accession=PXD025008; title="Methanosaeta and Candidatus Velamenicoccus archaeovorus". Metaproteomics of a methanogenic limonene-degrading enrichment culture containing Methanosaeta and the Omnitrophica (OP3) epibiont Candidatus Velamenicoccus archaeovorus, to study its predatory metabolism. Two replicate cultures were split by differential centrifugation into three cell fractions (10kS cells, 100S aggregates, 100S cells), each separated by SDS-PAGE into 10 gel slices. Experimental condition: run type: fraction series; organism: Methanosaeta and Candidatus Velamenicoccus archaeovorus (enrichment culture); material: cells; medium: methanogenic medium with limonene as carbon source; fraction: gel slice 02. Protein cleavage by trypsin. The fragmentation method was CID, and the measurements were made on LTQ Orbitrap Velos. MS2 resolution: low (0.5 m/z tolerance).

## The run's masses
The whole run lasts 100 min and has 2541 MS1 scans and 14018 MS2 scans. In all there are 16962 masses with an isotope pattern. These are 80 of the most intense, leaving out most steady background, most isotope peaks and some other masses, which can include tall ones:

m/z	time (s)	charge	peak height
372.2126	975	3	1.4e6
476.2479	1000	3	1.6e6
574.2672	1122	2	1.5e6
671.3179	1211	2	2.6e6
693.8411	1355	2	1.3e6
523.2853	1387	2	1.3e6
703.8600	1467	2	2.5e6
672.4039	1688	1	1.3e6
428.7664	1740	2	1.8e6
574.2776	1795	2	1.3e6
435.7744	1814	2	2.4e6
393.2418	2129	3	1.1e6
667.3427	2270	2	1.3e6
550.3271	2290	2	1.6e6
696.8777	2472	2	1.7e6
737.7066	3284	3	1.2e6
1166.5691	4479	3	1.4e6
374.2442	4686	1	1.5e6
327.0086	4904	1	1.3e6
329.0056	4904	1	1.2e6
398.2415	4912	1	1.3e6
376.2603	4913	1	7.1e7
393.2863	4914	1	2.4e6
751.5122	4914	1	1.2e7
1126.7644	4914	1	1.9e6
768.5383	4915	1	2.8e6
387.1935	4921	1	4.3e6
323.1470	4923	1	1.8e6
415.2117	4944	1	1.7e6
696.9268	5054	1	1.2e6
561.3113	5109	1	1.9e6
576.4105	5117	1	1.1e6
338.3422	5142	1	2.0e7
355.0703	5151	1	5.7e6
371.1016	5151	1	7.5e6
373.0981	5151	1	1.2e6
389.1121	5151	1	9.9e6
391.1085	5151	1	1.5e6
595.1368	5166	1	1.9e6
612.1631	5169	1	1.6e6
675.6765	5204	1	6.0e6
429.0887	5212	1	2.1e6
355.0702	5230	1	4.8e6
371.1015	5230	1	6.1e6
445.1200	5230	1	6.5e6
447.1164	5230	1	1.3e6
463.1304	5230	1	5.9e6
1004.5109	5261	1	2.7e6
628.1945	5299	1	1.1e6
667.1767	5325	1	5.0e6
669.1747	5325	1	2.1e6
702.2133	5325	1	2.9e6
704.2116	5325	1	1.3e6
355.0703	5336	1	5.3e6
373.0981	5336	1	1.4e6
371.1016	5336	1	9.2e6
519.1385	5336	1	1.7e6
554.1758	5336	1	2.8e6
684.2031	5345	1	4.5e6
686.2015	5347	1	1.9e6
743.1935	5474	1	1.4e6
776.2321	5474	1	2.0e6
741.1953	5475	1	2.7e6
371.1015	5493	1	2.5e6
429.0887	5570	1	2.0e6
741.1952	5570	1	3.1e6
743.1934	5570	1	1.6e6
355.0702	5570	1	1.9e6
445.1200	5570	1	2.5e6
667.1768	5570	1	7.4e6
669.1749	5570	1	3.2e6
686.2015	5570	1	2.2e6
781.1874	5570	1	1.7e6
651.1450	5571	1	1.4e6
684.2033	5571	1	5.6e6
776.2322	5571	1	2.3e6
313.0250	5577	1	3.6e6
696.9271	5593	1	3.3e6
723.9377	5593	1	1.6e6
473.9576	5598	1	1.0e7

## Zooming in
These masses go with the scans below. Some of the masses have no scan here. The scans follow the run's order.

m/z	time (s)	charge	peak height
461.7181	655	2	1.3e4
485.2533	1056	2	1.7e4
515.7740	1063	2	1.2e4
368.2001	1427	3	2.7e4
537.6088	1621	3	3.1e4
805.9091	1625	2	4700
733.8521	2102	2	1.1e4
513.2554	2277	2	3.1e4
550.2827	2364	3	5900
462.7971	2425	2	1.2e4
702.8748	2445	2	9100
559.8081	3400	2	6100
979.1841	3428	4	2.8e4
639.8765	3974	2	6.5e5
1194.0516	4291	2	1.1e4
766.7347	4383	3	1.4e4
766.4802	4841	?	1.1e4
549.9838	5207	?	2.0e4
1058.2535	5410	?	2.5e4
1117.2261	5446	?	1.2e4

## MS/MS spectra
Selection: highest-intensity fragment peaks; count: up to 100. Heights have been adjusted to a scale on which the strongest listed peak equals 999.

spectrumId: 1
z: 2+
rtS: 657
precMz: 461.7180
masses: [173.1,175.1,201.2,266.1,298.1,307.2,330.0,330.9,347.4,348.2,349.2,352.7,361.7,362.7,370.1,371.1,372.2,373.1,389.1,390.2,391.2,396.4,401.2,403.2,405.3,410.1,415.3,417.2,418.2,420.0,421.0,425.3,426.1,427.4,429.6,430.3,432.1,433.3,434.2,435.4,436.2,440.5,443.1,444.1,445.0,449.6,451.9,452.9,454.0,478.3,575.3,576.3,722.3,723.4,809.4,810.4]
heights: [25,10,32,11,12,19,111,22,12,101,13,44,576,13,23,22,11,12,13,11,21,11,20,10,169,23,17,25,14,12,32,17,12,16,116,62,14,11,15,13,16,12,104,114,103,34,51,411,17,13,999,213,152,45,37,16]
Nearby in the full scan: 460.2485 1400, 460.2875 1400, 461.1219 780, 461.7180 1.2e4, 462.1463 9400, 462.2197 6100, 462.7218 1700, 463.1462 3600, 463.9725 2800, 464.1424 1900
Best match: LSM(+15.99)PSSER
Confidence: 0.99
Alternative assignments: nothing close
Ion assignments: 173.1 is a2, 201.2 is b2, 348.2 is b3, 352.7 is y6-18(2+), 361.7 is y6(2+), 391.2 is y3, 405.3 is y7(2+), 417.2 is a4, 452.9 is p-18(2+), 575.3 is y5, 576.3 is y5+i, 722.3 is y6, 723.4 is y6+i, 809.4 is y7, 810.4 is y7+i

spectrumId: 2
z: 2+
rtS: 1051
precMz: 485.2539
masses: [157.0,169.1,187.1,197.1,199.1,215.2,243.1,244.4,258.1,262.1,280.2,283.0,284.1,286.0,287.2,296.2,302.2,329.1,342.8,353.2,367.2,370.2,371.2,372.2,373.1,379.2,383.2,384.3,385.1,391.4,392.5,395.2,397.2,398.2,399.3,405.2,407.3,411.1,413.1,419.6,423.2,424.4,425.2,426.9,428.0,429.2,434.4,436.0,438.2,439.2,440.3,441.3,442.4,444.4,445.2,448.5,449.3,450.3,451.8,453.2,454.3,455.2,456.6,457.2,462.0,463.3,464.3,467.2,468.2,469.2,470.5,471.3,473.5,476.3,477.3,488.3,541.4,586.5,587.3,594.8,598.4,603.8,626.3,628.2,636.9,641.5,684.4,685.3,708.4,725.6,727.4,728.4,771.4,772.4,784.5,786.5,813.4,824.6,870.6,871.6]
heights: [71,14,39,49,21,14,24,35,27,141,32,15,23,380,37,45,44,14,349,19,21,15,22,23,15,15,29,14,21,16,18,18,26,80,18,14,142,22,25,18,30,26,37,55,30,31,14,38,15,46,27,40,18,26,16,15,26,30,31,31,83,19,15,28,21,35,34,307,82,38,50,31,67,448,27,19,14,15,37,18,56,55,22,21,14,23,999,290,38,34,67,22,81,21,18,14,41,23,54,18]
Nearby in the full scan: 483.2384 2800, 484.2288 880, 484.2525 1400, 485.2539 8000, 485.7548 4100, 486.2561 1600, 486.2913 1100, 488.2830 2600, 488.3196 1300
Best match: VGEPVPESR
Confidence: 0.99
Alternative assignments: nothing close
Ion assignments: 258.1 is a3, 262.1 is y2, 286.0 is b3, 342.8 is y6(2+), 383.2 is b4, 398.2 is y7-18(2+), 407.3 is y7(2+), 454.3 is a5, 476.3 is p-18(2+), 587.3 is y5, 684.4 is y6, 685.3 is y6+i, 708.4 is b7, 813.4 is y7

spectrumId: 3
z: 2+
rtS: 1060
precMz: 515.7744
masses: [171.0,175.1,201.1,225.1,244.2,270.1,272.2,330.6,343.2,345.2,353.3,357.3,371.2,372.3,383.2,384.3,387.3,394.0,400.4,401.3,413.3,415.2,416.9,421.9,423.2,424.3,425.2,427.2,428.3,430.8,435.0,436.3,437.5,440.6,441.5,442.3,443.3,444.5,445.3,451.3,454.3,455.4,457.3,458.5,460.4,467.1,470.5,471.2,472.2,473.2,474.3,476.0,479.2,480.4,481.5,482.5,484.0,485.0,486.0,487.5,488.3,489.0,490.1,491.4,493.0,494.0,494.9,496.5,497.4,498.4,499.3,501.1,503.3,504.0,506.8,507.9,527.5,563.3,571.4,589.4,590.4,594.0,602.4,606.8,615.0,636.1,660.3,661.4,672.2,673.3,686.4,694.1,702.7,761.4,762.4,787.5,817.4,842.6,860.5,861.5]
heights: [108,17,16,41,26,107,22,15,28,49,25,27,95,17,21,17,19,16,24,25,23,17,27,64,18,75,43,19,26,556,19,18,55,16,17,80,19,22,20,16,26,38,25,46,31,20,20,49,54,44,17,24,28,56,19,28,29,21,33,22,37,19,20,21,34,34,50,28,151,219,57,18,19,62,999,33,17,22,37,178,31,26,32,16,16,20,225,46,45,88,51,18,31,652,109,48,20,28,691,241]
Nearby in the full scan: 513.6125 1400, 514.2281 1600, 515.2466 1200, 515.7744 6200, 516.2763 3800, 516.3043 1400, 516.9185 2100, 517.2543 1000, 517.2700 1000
Best match: AVVTAEDTPK
Confidence: 0.99
Alternative assignments: nothing close
Ion assignments: 171.0 is b2, 244.2 is y2, 270.1 is b3, 343.2 is a4, 345.2 is y3, 353.3 is b4-18, 371.2 is b4, 372.3 is b4+i, 424.3 is b5-18, 430.8 is y8(2+), 442.3 is b5, 460.4 is y4, 506.8 is p-18(2+), 589.4 is y5, 590.4 is y5+i, 660.3 is y6, 661.4 is y6+i, 686.4 is b7, 761.4 is y7, 762.4 is y7+i, 787.5 is b8, 860.5 is y8, 861.5 is y8+i

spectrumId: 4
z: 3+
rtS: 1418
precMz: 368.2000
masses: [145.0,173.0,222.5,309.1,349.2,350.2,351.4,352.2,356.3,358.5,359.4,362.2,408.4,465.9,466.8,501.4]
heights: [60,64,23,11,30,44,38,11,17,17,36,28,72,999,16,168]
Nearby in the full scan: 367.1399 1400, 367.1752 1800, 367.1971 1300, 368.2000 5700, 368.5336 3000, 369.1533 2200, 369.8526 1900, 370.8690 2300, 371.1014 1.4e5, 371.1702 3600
Best match: TADLEEIRR
Confidence: 0.99
Alternative assignments: nothing close
Ion assignments: 145.0 is a2, 173.0 is b2, 362.2 is p-18(3+), 408.4 is y6(2+), 465.9 is y7(2+), 501.4 is y8(2+)

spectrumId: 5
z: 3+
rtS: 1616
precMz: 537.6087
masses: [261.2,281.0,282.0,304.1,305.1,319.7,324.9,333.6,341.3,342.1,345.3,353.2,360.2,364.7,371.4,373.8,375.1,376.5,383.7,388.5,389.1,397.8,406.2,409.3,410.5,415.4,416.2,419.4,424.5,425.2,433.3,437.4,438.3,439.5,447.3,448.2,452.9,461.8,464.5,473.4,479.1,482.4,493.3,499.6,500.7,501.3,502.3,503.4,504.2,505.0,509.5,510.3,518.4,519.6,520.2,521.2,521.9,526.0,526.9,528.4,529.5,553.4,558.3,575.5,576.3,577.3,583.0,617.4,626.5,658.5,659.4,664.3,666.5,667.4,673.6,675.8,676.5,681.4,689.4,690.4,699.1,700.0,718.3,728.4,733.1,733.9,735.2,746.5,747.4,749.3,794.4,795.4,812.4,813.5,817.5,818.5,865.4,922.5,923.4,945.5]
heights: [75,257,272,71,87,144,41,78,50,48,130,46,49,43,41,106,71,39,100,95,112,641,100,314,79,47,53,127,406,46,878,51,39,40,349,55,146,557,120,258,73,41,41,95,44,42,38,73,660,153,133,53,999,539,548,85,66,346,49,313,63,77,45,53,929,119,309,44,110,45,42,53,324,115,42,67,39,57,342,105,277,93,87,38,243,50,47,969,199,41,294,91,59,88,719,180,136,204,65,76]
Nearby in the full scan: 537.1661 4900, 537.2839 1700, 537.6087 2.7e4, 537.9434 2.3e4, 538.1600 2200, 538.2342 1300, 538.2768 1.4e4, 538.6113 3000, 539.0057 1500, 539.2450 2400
Best match: ASHQEIQAGIESVNK
Confidence: 0.99
Alternative assignments: nothing close
Ion assignments: 261.2 is y2, 345.3 is y6(2+), 360.2 is y3, 373.8 is y7(2+), 397.8 is b7(2+), 406.2 is b4-18, 409.3 is y8(2+), 433.3 is b8(2+), 447.3 is y4, 448.2 is y4+i, 452.9 is b9-18(2+), 461.8 is b9(2+), 464.5 is y9-18(2+), 473.4 is y9(2+), 509.5 is b10-18(2+), 518.4 is b10(2+), 553.4 is b5, 558.3 is y5-18, 576.3 is y5, 577.3 is y5+i, 583.0 is b11(2+), 626.5 is b12(2+), 658.5 is y12(2+), 689.4 is y6, 690.4 is y6+i, 733.1 is b14(2+), 746.5 is y7, 747.4 is y7+i, 794.4 is b7, 795.4 is b7+i, 817.5 is y8, 818.5 is y8+i, 865.4 is b8, 922.5 is b9, 923.4 is b9+i, 945.5 is y9

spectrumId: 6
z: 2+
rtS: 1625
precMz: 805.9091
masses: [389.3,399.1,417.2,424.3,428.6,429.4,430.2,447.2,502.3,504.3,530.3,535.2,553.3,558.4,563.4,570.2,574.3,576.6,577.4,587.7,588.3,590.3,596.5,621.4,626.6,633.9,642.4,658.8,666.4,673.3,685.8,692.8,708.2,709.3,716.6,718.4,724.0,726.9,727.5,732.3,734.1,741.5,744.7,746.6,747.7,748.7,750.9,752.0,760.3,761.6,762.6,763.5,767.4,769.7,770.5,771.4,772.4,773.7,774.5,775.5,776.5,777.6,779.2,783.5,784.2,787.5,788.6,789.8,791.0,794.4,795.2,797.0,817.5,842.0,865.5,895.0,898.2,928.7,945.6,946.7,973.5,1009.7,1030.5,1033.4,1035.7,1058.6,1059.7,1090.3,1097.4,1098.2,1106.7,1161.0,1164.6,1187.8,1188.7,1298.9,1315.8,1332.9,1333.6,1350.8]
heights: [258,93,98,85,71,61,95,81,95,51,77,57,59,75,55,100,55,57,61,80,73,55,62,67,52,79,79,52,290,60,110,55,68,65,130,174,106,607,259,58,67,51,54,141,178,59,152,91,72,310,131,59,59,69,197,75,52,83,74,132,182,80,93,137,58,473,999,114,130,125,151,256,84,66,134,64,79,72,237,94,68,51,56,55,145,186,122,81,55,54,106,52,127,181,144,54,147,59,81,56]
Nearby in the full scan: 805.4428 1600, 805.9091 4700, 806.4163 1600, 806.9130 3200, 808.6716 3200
Same neutral mass as scan 5, at another charge and at about the same time. Shared peaks include scan 5's b5, b7, b8, y4, y7, y8 and y9.
Best match: ASHQEIQAGIESVNK
Confidence: 0.99
Alternative assignments: nothing close
Ion assignments: 424.3 is b4, 447.2 is y4, 535.2 is b5-18, 553.3 is b5, 558.4 is y5-18, 666.4 is b6, 726.9 is y13(2+), 746.6 is y7, 761.6 is y14-18(2+), 770.5 is y14(2+), 776.5 is b7-18, 777.6 is b7-18+i, 794.4 is b7, 797.0 is p-18(2+), 817.5 is y8, 865.5 is b8, 945.6 is y9, 946.7 is y9+i, 1035.7 is b10, 1058.6 is y10, 1059.7 is y10+i, 1164.6 is b11, 1187.8 is y11, 1188.7 is y11+i, 1315.8 is y12, 1333.6 is b13-17, 1350.8 is b13

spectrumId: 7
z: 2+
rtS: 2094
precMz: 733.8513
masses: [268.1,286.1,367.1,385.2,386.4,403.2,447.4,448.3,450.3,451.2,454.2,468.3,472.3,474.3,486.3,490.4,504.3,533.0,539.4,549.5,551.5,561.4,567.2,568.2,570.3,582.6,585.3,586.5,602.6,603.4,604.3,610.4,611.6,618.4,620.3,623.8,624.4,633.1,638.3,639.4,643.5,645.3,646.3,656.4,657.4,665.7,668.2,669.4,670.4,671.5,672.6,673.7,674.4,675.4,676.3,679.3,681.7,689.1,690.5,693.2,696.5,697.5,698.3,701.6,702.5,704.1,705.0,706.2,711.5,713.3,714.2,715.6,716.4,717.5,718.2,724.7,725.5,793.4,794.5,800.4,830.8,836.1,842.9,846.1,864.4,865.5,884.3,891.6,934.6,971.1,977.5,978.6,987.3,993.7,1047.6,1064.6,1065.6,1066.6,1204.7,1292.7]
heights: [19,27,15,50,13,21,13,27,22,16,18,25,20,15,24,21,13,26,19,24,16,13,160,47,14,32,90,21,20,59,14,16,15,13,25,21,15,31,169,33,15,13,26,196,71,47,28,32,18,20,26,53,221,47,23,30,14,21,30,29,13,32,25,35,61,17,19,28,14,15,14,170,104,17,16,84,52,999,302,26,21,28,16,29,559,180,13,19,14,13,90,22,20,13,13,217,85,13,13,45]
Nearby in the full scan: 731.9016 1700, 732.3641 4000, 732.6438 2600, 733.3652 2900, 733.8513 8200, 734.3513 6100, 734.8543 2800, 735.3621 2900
Best match: DSTVSLAPM(+15.99)M(+15.99)NIR
Confidence: 0.99
Alternative assignments: nothing close
Ion assignments: 286.1 is b3-18, 403.2 is b4, 472.3 is b5-18, 490.4 is b5, 533.0 is y9(2+), 549.5 is y4, 582.6 is y10(2+), 585.3 is b6-18, 586.5 is b6-18+i, 603.4 is b6, 604.3 is b6+i, 633.1 is y11(2+), 656.4 is b7-18, 657.4 is b7-18+i, 674.4 is b7, 675.4 is b7+i, 679.3 is y5-17, 724.7 is p-18(2+), 793.4 is y6, 794.5 is y6+i, 864.4 is y7, 865.5 is y7+i, 977.5 is y8, 978.6 is y8+i, 1064.6 is y9, 1292.7 is b12

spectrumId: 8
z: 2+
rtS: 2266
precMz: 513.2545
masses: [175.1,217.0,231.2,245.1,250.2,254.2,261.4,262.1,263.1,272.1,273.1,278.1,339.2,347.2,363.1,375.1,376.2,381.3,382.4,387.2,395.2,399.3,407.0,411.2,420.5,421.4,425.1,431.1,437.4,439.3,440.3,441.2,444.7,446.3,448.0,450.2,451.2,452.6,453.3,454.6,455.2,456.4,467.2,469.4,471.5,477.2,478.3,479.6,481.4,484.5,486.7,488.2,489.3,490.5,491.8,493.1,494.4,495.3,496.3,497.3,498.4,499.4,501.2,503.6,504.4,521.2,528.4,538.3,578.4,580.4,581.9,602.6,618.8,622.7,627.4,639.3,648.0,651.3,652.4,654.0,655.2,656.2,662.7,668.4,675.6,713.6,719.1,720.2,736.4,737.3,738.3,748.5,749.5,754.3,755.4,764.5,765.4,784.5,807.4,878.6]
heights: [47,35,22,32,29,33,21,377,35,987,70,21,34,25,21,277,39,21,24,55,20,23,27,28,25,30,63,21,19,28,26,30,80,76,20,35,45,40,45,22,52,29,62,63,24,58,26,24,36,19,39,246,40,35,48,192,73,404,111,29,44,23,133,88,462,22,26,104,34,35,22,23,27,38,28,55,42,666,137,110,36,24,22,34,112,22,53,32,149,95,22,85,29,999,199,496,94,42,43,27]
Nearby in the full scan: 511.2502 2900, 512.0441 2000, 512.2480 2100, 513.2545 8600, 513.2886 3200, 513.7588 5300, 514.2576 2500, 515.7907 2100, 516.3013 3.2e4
Best match: FNIYTDPR
Confidence: 0.99
Alternative assignments: nothing close
Ion assignments: 175.1 is y1, 245.1 is b2-17, 262.1 is b2, 272.1 is y2, 347.2 is a3, 375.1 is b3, 376.2 is b3+i, 387.2 is y3, 488.2 is y4, 489.3 is y4+i, 504.4 is p-18(2+), 521.2 is b4-17, 538.3 is b4, 639.3 is b5, 651.3 is y5, 652.4 is y5+i, 736.4 is b6-18, 754.3 is b6, 755.4 is b6+i, 764.5 is y6, 765.4 is y6+i

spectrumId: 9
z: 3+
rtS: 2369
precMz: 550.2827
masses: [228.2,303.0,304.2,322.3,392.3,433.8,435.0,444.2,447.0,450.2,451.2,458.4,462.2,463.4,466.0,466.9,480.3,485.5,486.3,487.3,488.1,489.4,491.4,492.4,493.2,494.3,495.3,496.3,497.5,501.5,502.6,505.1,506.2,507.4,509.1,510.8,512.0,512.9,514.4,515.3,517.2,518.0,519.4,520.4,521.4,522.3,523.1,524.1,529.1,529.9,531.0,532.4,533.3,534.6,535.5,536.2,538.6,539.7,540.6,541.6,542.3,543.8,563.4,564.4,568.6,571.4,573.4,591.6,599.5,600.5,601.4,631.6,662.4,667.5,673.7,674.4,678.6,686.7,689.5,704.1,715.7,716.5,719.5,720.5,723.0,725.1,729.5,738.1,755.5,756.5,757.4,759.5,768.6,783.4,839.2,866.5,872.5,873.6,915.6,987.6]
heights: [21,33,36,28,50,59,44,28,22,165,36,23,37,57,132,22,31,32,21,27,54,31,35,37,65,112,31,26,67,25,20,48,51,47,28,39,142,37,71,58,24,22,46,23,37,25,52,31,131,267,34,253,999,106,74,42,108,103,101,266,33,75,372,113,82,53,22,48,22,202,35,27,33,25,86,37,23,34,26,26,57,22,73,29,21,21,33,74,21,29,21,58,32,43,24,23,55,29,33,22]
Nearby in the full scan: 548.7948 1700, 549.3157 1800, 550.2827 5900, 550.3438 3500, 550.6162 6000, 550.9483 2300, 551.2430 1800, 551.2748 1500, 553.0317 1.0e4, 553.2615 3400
Best match: M(+15.99)RPLGPDM(+15.99)GVIFQR
Confidence: 0.99
Alternative assignments: nothing close
Ion assignments: 304.2 is b2, 450.2 is y3, 451.2 is y3+i, 466.0 is b8(2+), 494.3 is b9(2+), 514.4 is b4, 563.4 is y4, 564.4 is y4+i, 568.6 is y10(2+), 571.4 is b5, 600.5 is b11(2+), 662.4 is y5, 673.7 is y12(2+), 719.5 is y6, 720.5 is y6+i, 783.4 is b7, 866.5 is y7, 987.6 is b9

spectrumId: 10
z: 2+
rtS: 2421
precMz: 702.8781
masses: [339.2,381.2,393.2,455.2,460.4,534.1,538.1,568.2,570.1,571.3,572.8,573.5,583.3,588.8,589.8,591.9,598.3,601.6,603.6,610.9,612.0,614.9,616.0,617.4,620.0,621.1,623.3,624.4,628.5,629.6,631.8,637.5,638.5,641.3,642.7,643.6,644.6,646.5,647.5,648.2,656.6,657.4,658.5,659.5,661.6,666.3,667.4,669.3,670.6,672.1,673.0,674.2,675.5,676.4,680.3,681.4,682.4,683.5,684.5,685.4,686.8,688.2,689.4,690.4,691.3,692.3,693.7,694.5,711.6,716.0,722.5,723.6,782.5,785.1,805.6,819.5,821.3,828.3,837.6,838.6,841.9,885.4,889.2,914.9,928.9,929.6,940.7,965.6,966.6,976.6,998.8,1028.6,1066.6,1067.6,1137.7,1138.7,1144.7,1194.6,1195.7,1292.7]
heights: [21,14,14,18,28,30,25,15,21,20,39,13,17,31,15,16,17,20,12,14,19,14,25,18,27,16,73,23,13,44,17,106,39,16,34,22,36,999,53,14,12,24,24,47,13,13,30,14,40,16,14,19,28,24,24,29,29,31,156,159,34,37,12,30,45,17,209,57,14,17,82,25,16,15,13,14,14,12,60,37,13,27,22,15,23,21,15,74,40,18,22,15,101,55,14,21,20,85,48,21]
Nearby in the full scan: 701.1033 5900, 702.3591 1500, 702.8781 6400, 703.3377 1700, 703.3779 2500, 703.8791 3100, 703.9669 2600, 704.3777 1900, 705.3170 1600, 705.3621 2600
Best match: IPGATQDVYTIAR
Confidence: 0.99
Alternative assignments: nothing close
Ion assignments: 339.2 is b4, 460.4 is y4, 623.3 is y5, 624.4 is y5+i, 637.5 is y12-18(2+), 646.5 is y12(2+), 683.5 is b7, 693.7 is p-18(2+), 722.5 is y6, 723.6 is y6+i, 837.6 is y7, 838.6 is y7+i, 965.6 is y8, 966.6 is y8+i, 1066.6 is y9, 1067.6 is y9+i, 1194.6 is y11, 1195.7 is y11+i

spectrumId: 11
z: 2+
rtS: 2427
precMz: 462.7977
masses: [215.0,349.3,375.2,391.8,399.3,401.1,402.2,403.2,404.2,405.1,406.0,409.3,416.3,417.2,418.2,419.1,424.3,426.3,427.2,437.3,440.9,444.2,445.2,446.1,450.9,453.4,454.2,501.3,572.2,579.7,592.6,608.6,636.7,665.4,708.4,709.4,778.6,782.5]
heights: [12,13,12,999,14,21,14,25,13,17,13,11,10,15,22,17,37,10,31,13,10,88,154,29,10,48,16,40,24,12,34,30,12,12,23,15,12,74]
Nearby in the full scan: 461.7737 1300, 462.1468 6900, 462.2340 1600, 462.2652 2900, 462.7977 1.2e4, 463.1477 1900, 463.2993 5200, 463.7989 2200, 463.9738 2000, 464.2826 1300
Best match: AAPLAGIALK
Confidence: 0.99
Alternative assignments: nothing close
Ion assignments: 391.8 is y8(2+), 424.3 is b5, 444.2 is y4, 501.3 is y5, 572.2 is y6, 782.5 is y8

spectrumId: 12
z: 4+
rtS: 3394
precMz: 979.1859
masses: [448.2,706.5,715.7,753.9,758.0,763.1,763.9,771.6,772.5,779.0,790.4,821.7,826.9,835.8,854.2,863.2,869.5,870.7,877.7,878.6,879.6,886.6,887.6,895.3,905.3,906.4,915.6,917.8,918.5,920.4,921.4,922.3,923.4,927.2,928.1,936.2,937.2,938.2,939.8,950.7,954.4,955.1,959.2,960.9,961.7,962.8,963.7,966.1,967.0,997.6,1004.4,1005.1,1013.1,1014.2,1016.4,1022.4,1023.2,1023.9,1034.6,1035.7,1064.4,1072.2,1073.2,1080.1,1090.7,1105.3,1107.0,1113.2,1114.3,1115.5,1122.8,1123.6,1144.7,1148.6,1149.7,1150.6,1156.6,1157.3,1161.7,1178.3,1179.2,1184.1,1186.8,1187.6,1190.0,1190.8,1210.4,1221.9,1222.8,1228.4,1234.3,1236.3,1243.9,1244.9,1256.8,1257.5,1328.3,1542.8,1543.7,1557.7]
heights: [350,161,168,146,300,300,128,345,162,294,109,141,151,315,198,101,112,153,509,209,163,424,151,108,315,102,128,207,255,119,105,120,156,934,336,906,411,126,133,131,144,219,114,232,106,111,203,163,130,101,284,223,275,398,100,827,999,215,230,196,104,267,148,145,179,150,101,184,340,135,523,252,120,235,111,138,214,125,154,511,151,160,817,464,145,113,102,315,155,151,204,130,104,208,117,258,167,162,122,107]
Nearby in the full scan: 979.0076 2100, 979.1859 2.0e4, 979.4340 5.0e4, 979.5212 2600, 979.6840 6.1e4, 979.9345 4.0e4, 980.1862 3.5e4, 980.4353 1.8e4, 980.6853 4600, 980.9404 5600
Best match: no peptide assigned

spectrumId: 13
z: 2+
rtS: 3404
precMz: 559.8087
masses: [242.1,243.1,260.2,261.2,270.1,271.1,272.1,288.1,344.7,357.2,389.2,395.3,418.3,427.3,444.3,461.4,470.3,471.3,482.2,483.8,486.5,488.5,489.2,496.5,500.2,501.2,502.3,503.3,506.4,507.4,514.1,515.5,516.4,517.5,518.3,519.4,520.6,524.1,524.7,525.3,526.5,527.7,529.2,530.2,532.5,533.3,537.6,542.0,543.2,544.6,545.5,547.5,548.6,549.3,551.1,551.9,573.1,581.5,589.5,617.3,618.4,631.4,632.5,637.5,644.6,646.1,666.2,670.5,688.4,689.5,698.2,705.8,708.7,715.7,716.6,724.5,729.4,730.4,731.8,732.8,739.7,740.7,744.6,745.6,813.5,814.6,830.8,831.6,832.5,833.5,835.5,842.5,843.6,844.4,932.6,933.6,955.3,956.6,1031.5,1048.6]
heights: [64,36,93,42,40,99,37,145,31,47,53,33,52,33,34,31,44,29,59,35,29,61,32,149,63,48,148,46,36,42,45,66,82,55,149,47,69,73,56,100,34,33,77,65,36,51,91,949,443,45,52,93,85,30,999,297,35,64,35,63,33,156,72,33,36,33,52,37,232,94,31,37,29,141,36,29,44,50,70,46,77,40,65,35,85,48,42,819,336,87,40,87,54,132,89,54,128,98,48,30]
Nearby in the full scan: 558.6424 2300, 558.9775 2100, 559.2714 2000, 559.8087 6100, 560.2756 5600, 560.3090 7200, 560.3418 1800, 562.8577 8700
Best match: WTSIEEIIK
Confidence: 0.99
Alternative assignments: nothing close
Ion assignments: 260.2 is y2 or a2, 270.1 is b2-18, 288.1 is b2, 357.2 is b3-18, 470.3 is b4-18, 502.3 is y4, 503.3 is y4+i, 551.1 is p-18(2+), 617.3 is b5, 618.4 is b5+i, 631.4 is y5, 632.5 is y5+i, 813.5 is y7-18, 831.6 is y7, 832.5 is y7+i, 932.6 is y8, 933.6 is y8+i

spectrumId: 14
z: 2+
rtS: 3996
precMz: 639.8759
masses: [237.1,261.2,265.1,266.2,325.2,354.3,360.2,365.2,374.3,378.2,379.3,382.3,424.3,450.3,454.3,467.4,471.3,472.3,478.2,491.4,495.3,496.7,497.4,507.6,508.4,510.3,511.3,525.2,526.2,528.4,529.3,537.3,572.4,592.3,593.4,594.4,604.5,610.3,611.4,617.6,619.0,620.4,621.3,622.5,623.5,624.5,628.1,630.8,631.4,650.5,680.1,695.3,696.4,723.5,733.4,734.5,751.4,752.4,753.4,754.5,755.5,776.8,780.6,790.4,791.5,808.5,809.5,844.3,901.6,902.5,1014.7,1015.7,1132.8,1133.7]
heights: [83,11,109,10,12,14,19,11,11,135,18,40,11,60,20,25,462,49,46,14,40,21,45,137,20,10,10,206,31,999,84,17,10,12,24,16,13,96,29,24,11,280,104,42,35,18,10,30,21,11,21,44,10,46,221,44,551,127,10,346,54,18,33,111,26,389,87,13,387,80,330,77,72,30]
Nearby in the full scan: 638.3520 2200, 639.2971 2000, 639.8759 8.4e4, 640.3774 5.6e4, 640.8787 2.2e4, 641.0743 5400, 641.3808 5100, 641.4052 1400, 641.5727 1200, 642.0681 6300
Best match: unknown

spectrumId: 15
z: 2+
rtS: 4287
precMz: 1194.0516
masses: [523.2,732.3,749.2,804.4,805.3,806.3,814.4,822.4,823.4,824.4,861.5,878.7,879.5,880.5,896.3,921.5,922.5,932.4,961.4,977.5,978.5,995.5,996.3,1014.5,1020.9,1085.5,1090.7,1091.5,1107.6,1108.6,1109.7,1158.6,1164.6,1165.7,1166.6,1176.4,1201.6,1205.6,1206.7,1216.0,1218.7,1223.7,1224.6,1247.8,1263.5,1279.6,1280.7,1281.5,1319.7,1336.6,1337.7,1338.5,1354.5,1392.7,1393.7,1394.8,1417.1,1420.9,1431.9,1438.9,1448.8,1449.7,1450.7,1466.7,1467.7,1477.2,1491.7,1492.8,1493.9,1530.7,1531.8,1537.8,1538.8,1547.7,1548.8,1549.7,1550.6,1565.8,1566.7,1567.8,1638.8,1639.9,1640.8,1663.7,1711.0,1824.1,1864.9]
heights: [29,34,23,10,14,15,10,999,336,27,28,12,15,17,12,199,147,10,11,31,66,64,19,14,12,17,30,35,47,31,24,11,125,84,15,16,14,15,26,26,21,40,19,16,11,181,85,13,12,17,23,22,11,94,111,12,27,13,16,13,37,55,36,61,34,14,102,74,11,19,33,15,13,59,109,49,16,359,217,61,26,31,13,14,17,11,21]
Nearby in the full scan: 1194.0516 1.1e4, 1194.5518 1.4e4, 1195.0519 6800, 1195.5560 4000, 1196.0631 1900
Best match: FAETDNAFVIDGWVPSDQYGR
Confidence: 0.99
Alternative assignments: nothing close
Ion assignments: 523.2 is y4, 732.3 is b7-17, 749.2 is b7, 822.4 is y7, 823.4 is y7+i, 921.5 is y8, 922.5 is y8+i, 977.5 is b9-18, 978.5 is b9-17, 995.5 is b9, 996.3 is b9+i, 1091.5 is b10-17, 1107.6 is y9, 1108.6 is b10, 1109.7 is b10+i, 1164.6 is y10, 1165.7 is y10+i, 1206.7 is b11-17, 1223.7 is b11, 1224.6 is b11+i, 1279.6 is y11, 1280.7 is b12, 1281.5 is b12+i, 1392.7 is y12, 1448.8 is b13-18, 1449.7 is b13-17, 1450.7 is b13-17+i, 1466.7 is b13, 1467.7 is b13+i, 1491.7 is y13, 1492.8 is y13+i, 1547.7 is b14-18, 1548.8 is b14-17, 1549.7 is b14-17+i, 1565.8 is b14, 1566.7 is b14+i, 1638.8 is y14, 1639.9 is y14+i, 1864.9 is b17

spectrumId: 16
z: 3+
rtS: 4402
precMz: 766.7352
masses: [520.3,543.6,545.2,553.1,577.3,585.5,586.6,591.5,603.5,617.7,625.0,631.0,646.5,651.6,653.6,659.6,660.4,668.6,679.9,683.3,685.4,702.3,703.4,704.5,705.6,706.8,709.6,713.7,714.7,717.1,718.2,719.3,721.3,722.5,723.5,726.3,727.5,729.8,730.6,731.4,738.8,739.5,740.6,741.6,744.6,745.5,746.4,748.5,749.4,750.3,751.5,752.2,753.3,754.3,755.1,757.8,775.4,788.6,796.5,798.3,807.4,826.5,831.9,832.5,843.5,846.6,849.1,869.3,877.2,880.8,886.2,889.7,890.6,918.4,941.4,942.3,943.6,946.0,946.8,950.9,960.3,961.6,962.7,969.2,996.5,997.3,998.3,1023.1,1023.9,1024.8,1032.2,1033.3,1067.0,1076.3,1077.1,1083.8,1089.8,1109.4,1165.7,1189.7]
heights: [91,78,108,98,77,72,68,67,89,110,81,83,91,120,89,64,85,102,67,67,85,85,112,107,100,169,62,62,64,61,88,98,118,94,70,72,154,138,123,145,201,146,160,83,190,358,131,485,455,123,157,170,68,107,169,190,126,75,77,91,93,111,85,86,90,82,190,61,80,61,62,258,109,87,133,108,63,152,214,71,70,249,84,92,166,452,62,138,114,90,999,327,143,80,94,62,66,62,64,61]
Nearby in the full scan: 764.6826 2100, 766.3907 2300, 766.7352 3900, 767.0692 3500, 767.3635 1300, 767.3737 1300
Best match: SM(+15.99)ATLDLDRLGFDAETLATIK as its M+1 isotope
Confidence: 0.90
Alternative assignments: nothing close
Ion assignments: 520.3 is b5, 545.2 is y5, 646.5 is y6, 726.3 is b13(2+), 748.5 is b7, 775.4 is y7 or y14(2+), 826.5 is b15(2+), 831.9 is y15(2+), 846.6 is y8, 877.2 is b16(2+), 889.7 is y16(2+), 943.6 is y9-18, 946.0 is y17(2+), 961.6 is y9, 962.7 is y9+i, 969.2 is b18(2+), 996.5 is y18(2+), 1032.2 is y19(2+), 1076.3 is b20(2+), 1165.7 is y11, 1189.7 is b11

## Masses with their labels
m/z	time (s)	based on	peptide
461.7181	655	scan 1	LSM(+15.99)PSSER
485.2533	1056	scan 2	VGEPVPESR
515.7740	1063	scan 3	AVVTAEDTPK
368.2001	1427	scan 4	TADLEEIRR
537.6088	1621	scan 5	ASHQEIQAGIESVNK
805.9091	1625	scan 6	ASHQEIQAGIESVNK
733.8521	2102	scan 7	DSTVSLAPM(+15.99)M(+15.99)NIR
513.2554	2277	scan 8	FNIYTDPR
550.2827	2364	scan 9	M(+15.99)RPLGPDM(+15.99)GVIFQR
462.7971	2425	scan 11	AAPLAGIALK
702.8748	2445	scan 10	IPGATQDVYTIAR
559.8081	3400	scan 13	WTSIEEIIK
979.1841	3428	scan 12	unknown
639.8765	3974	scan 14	unknown
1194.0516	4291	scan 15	FAETDNAFVIDGWVPSDQYGR
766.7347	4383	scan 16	SM(+15.99)ATLDLDRLGFDAETLATIK as its M+1 isotope
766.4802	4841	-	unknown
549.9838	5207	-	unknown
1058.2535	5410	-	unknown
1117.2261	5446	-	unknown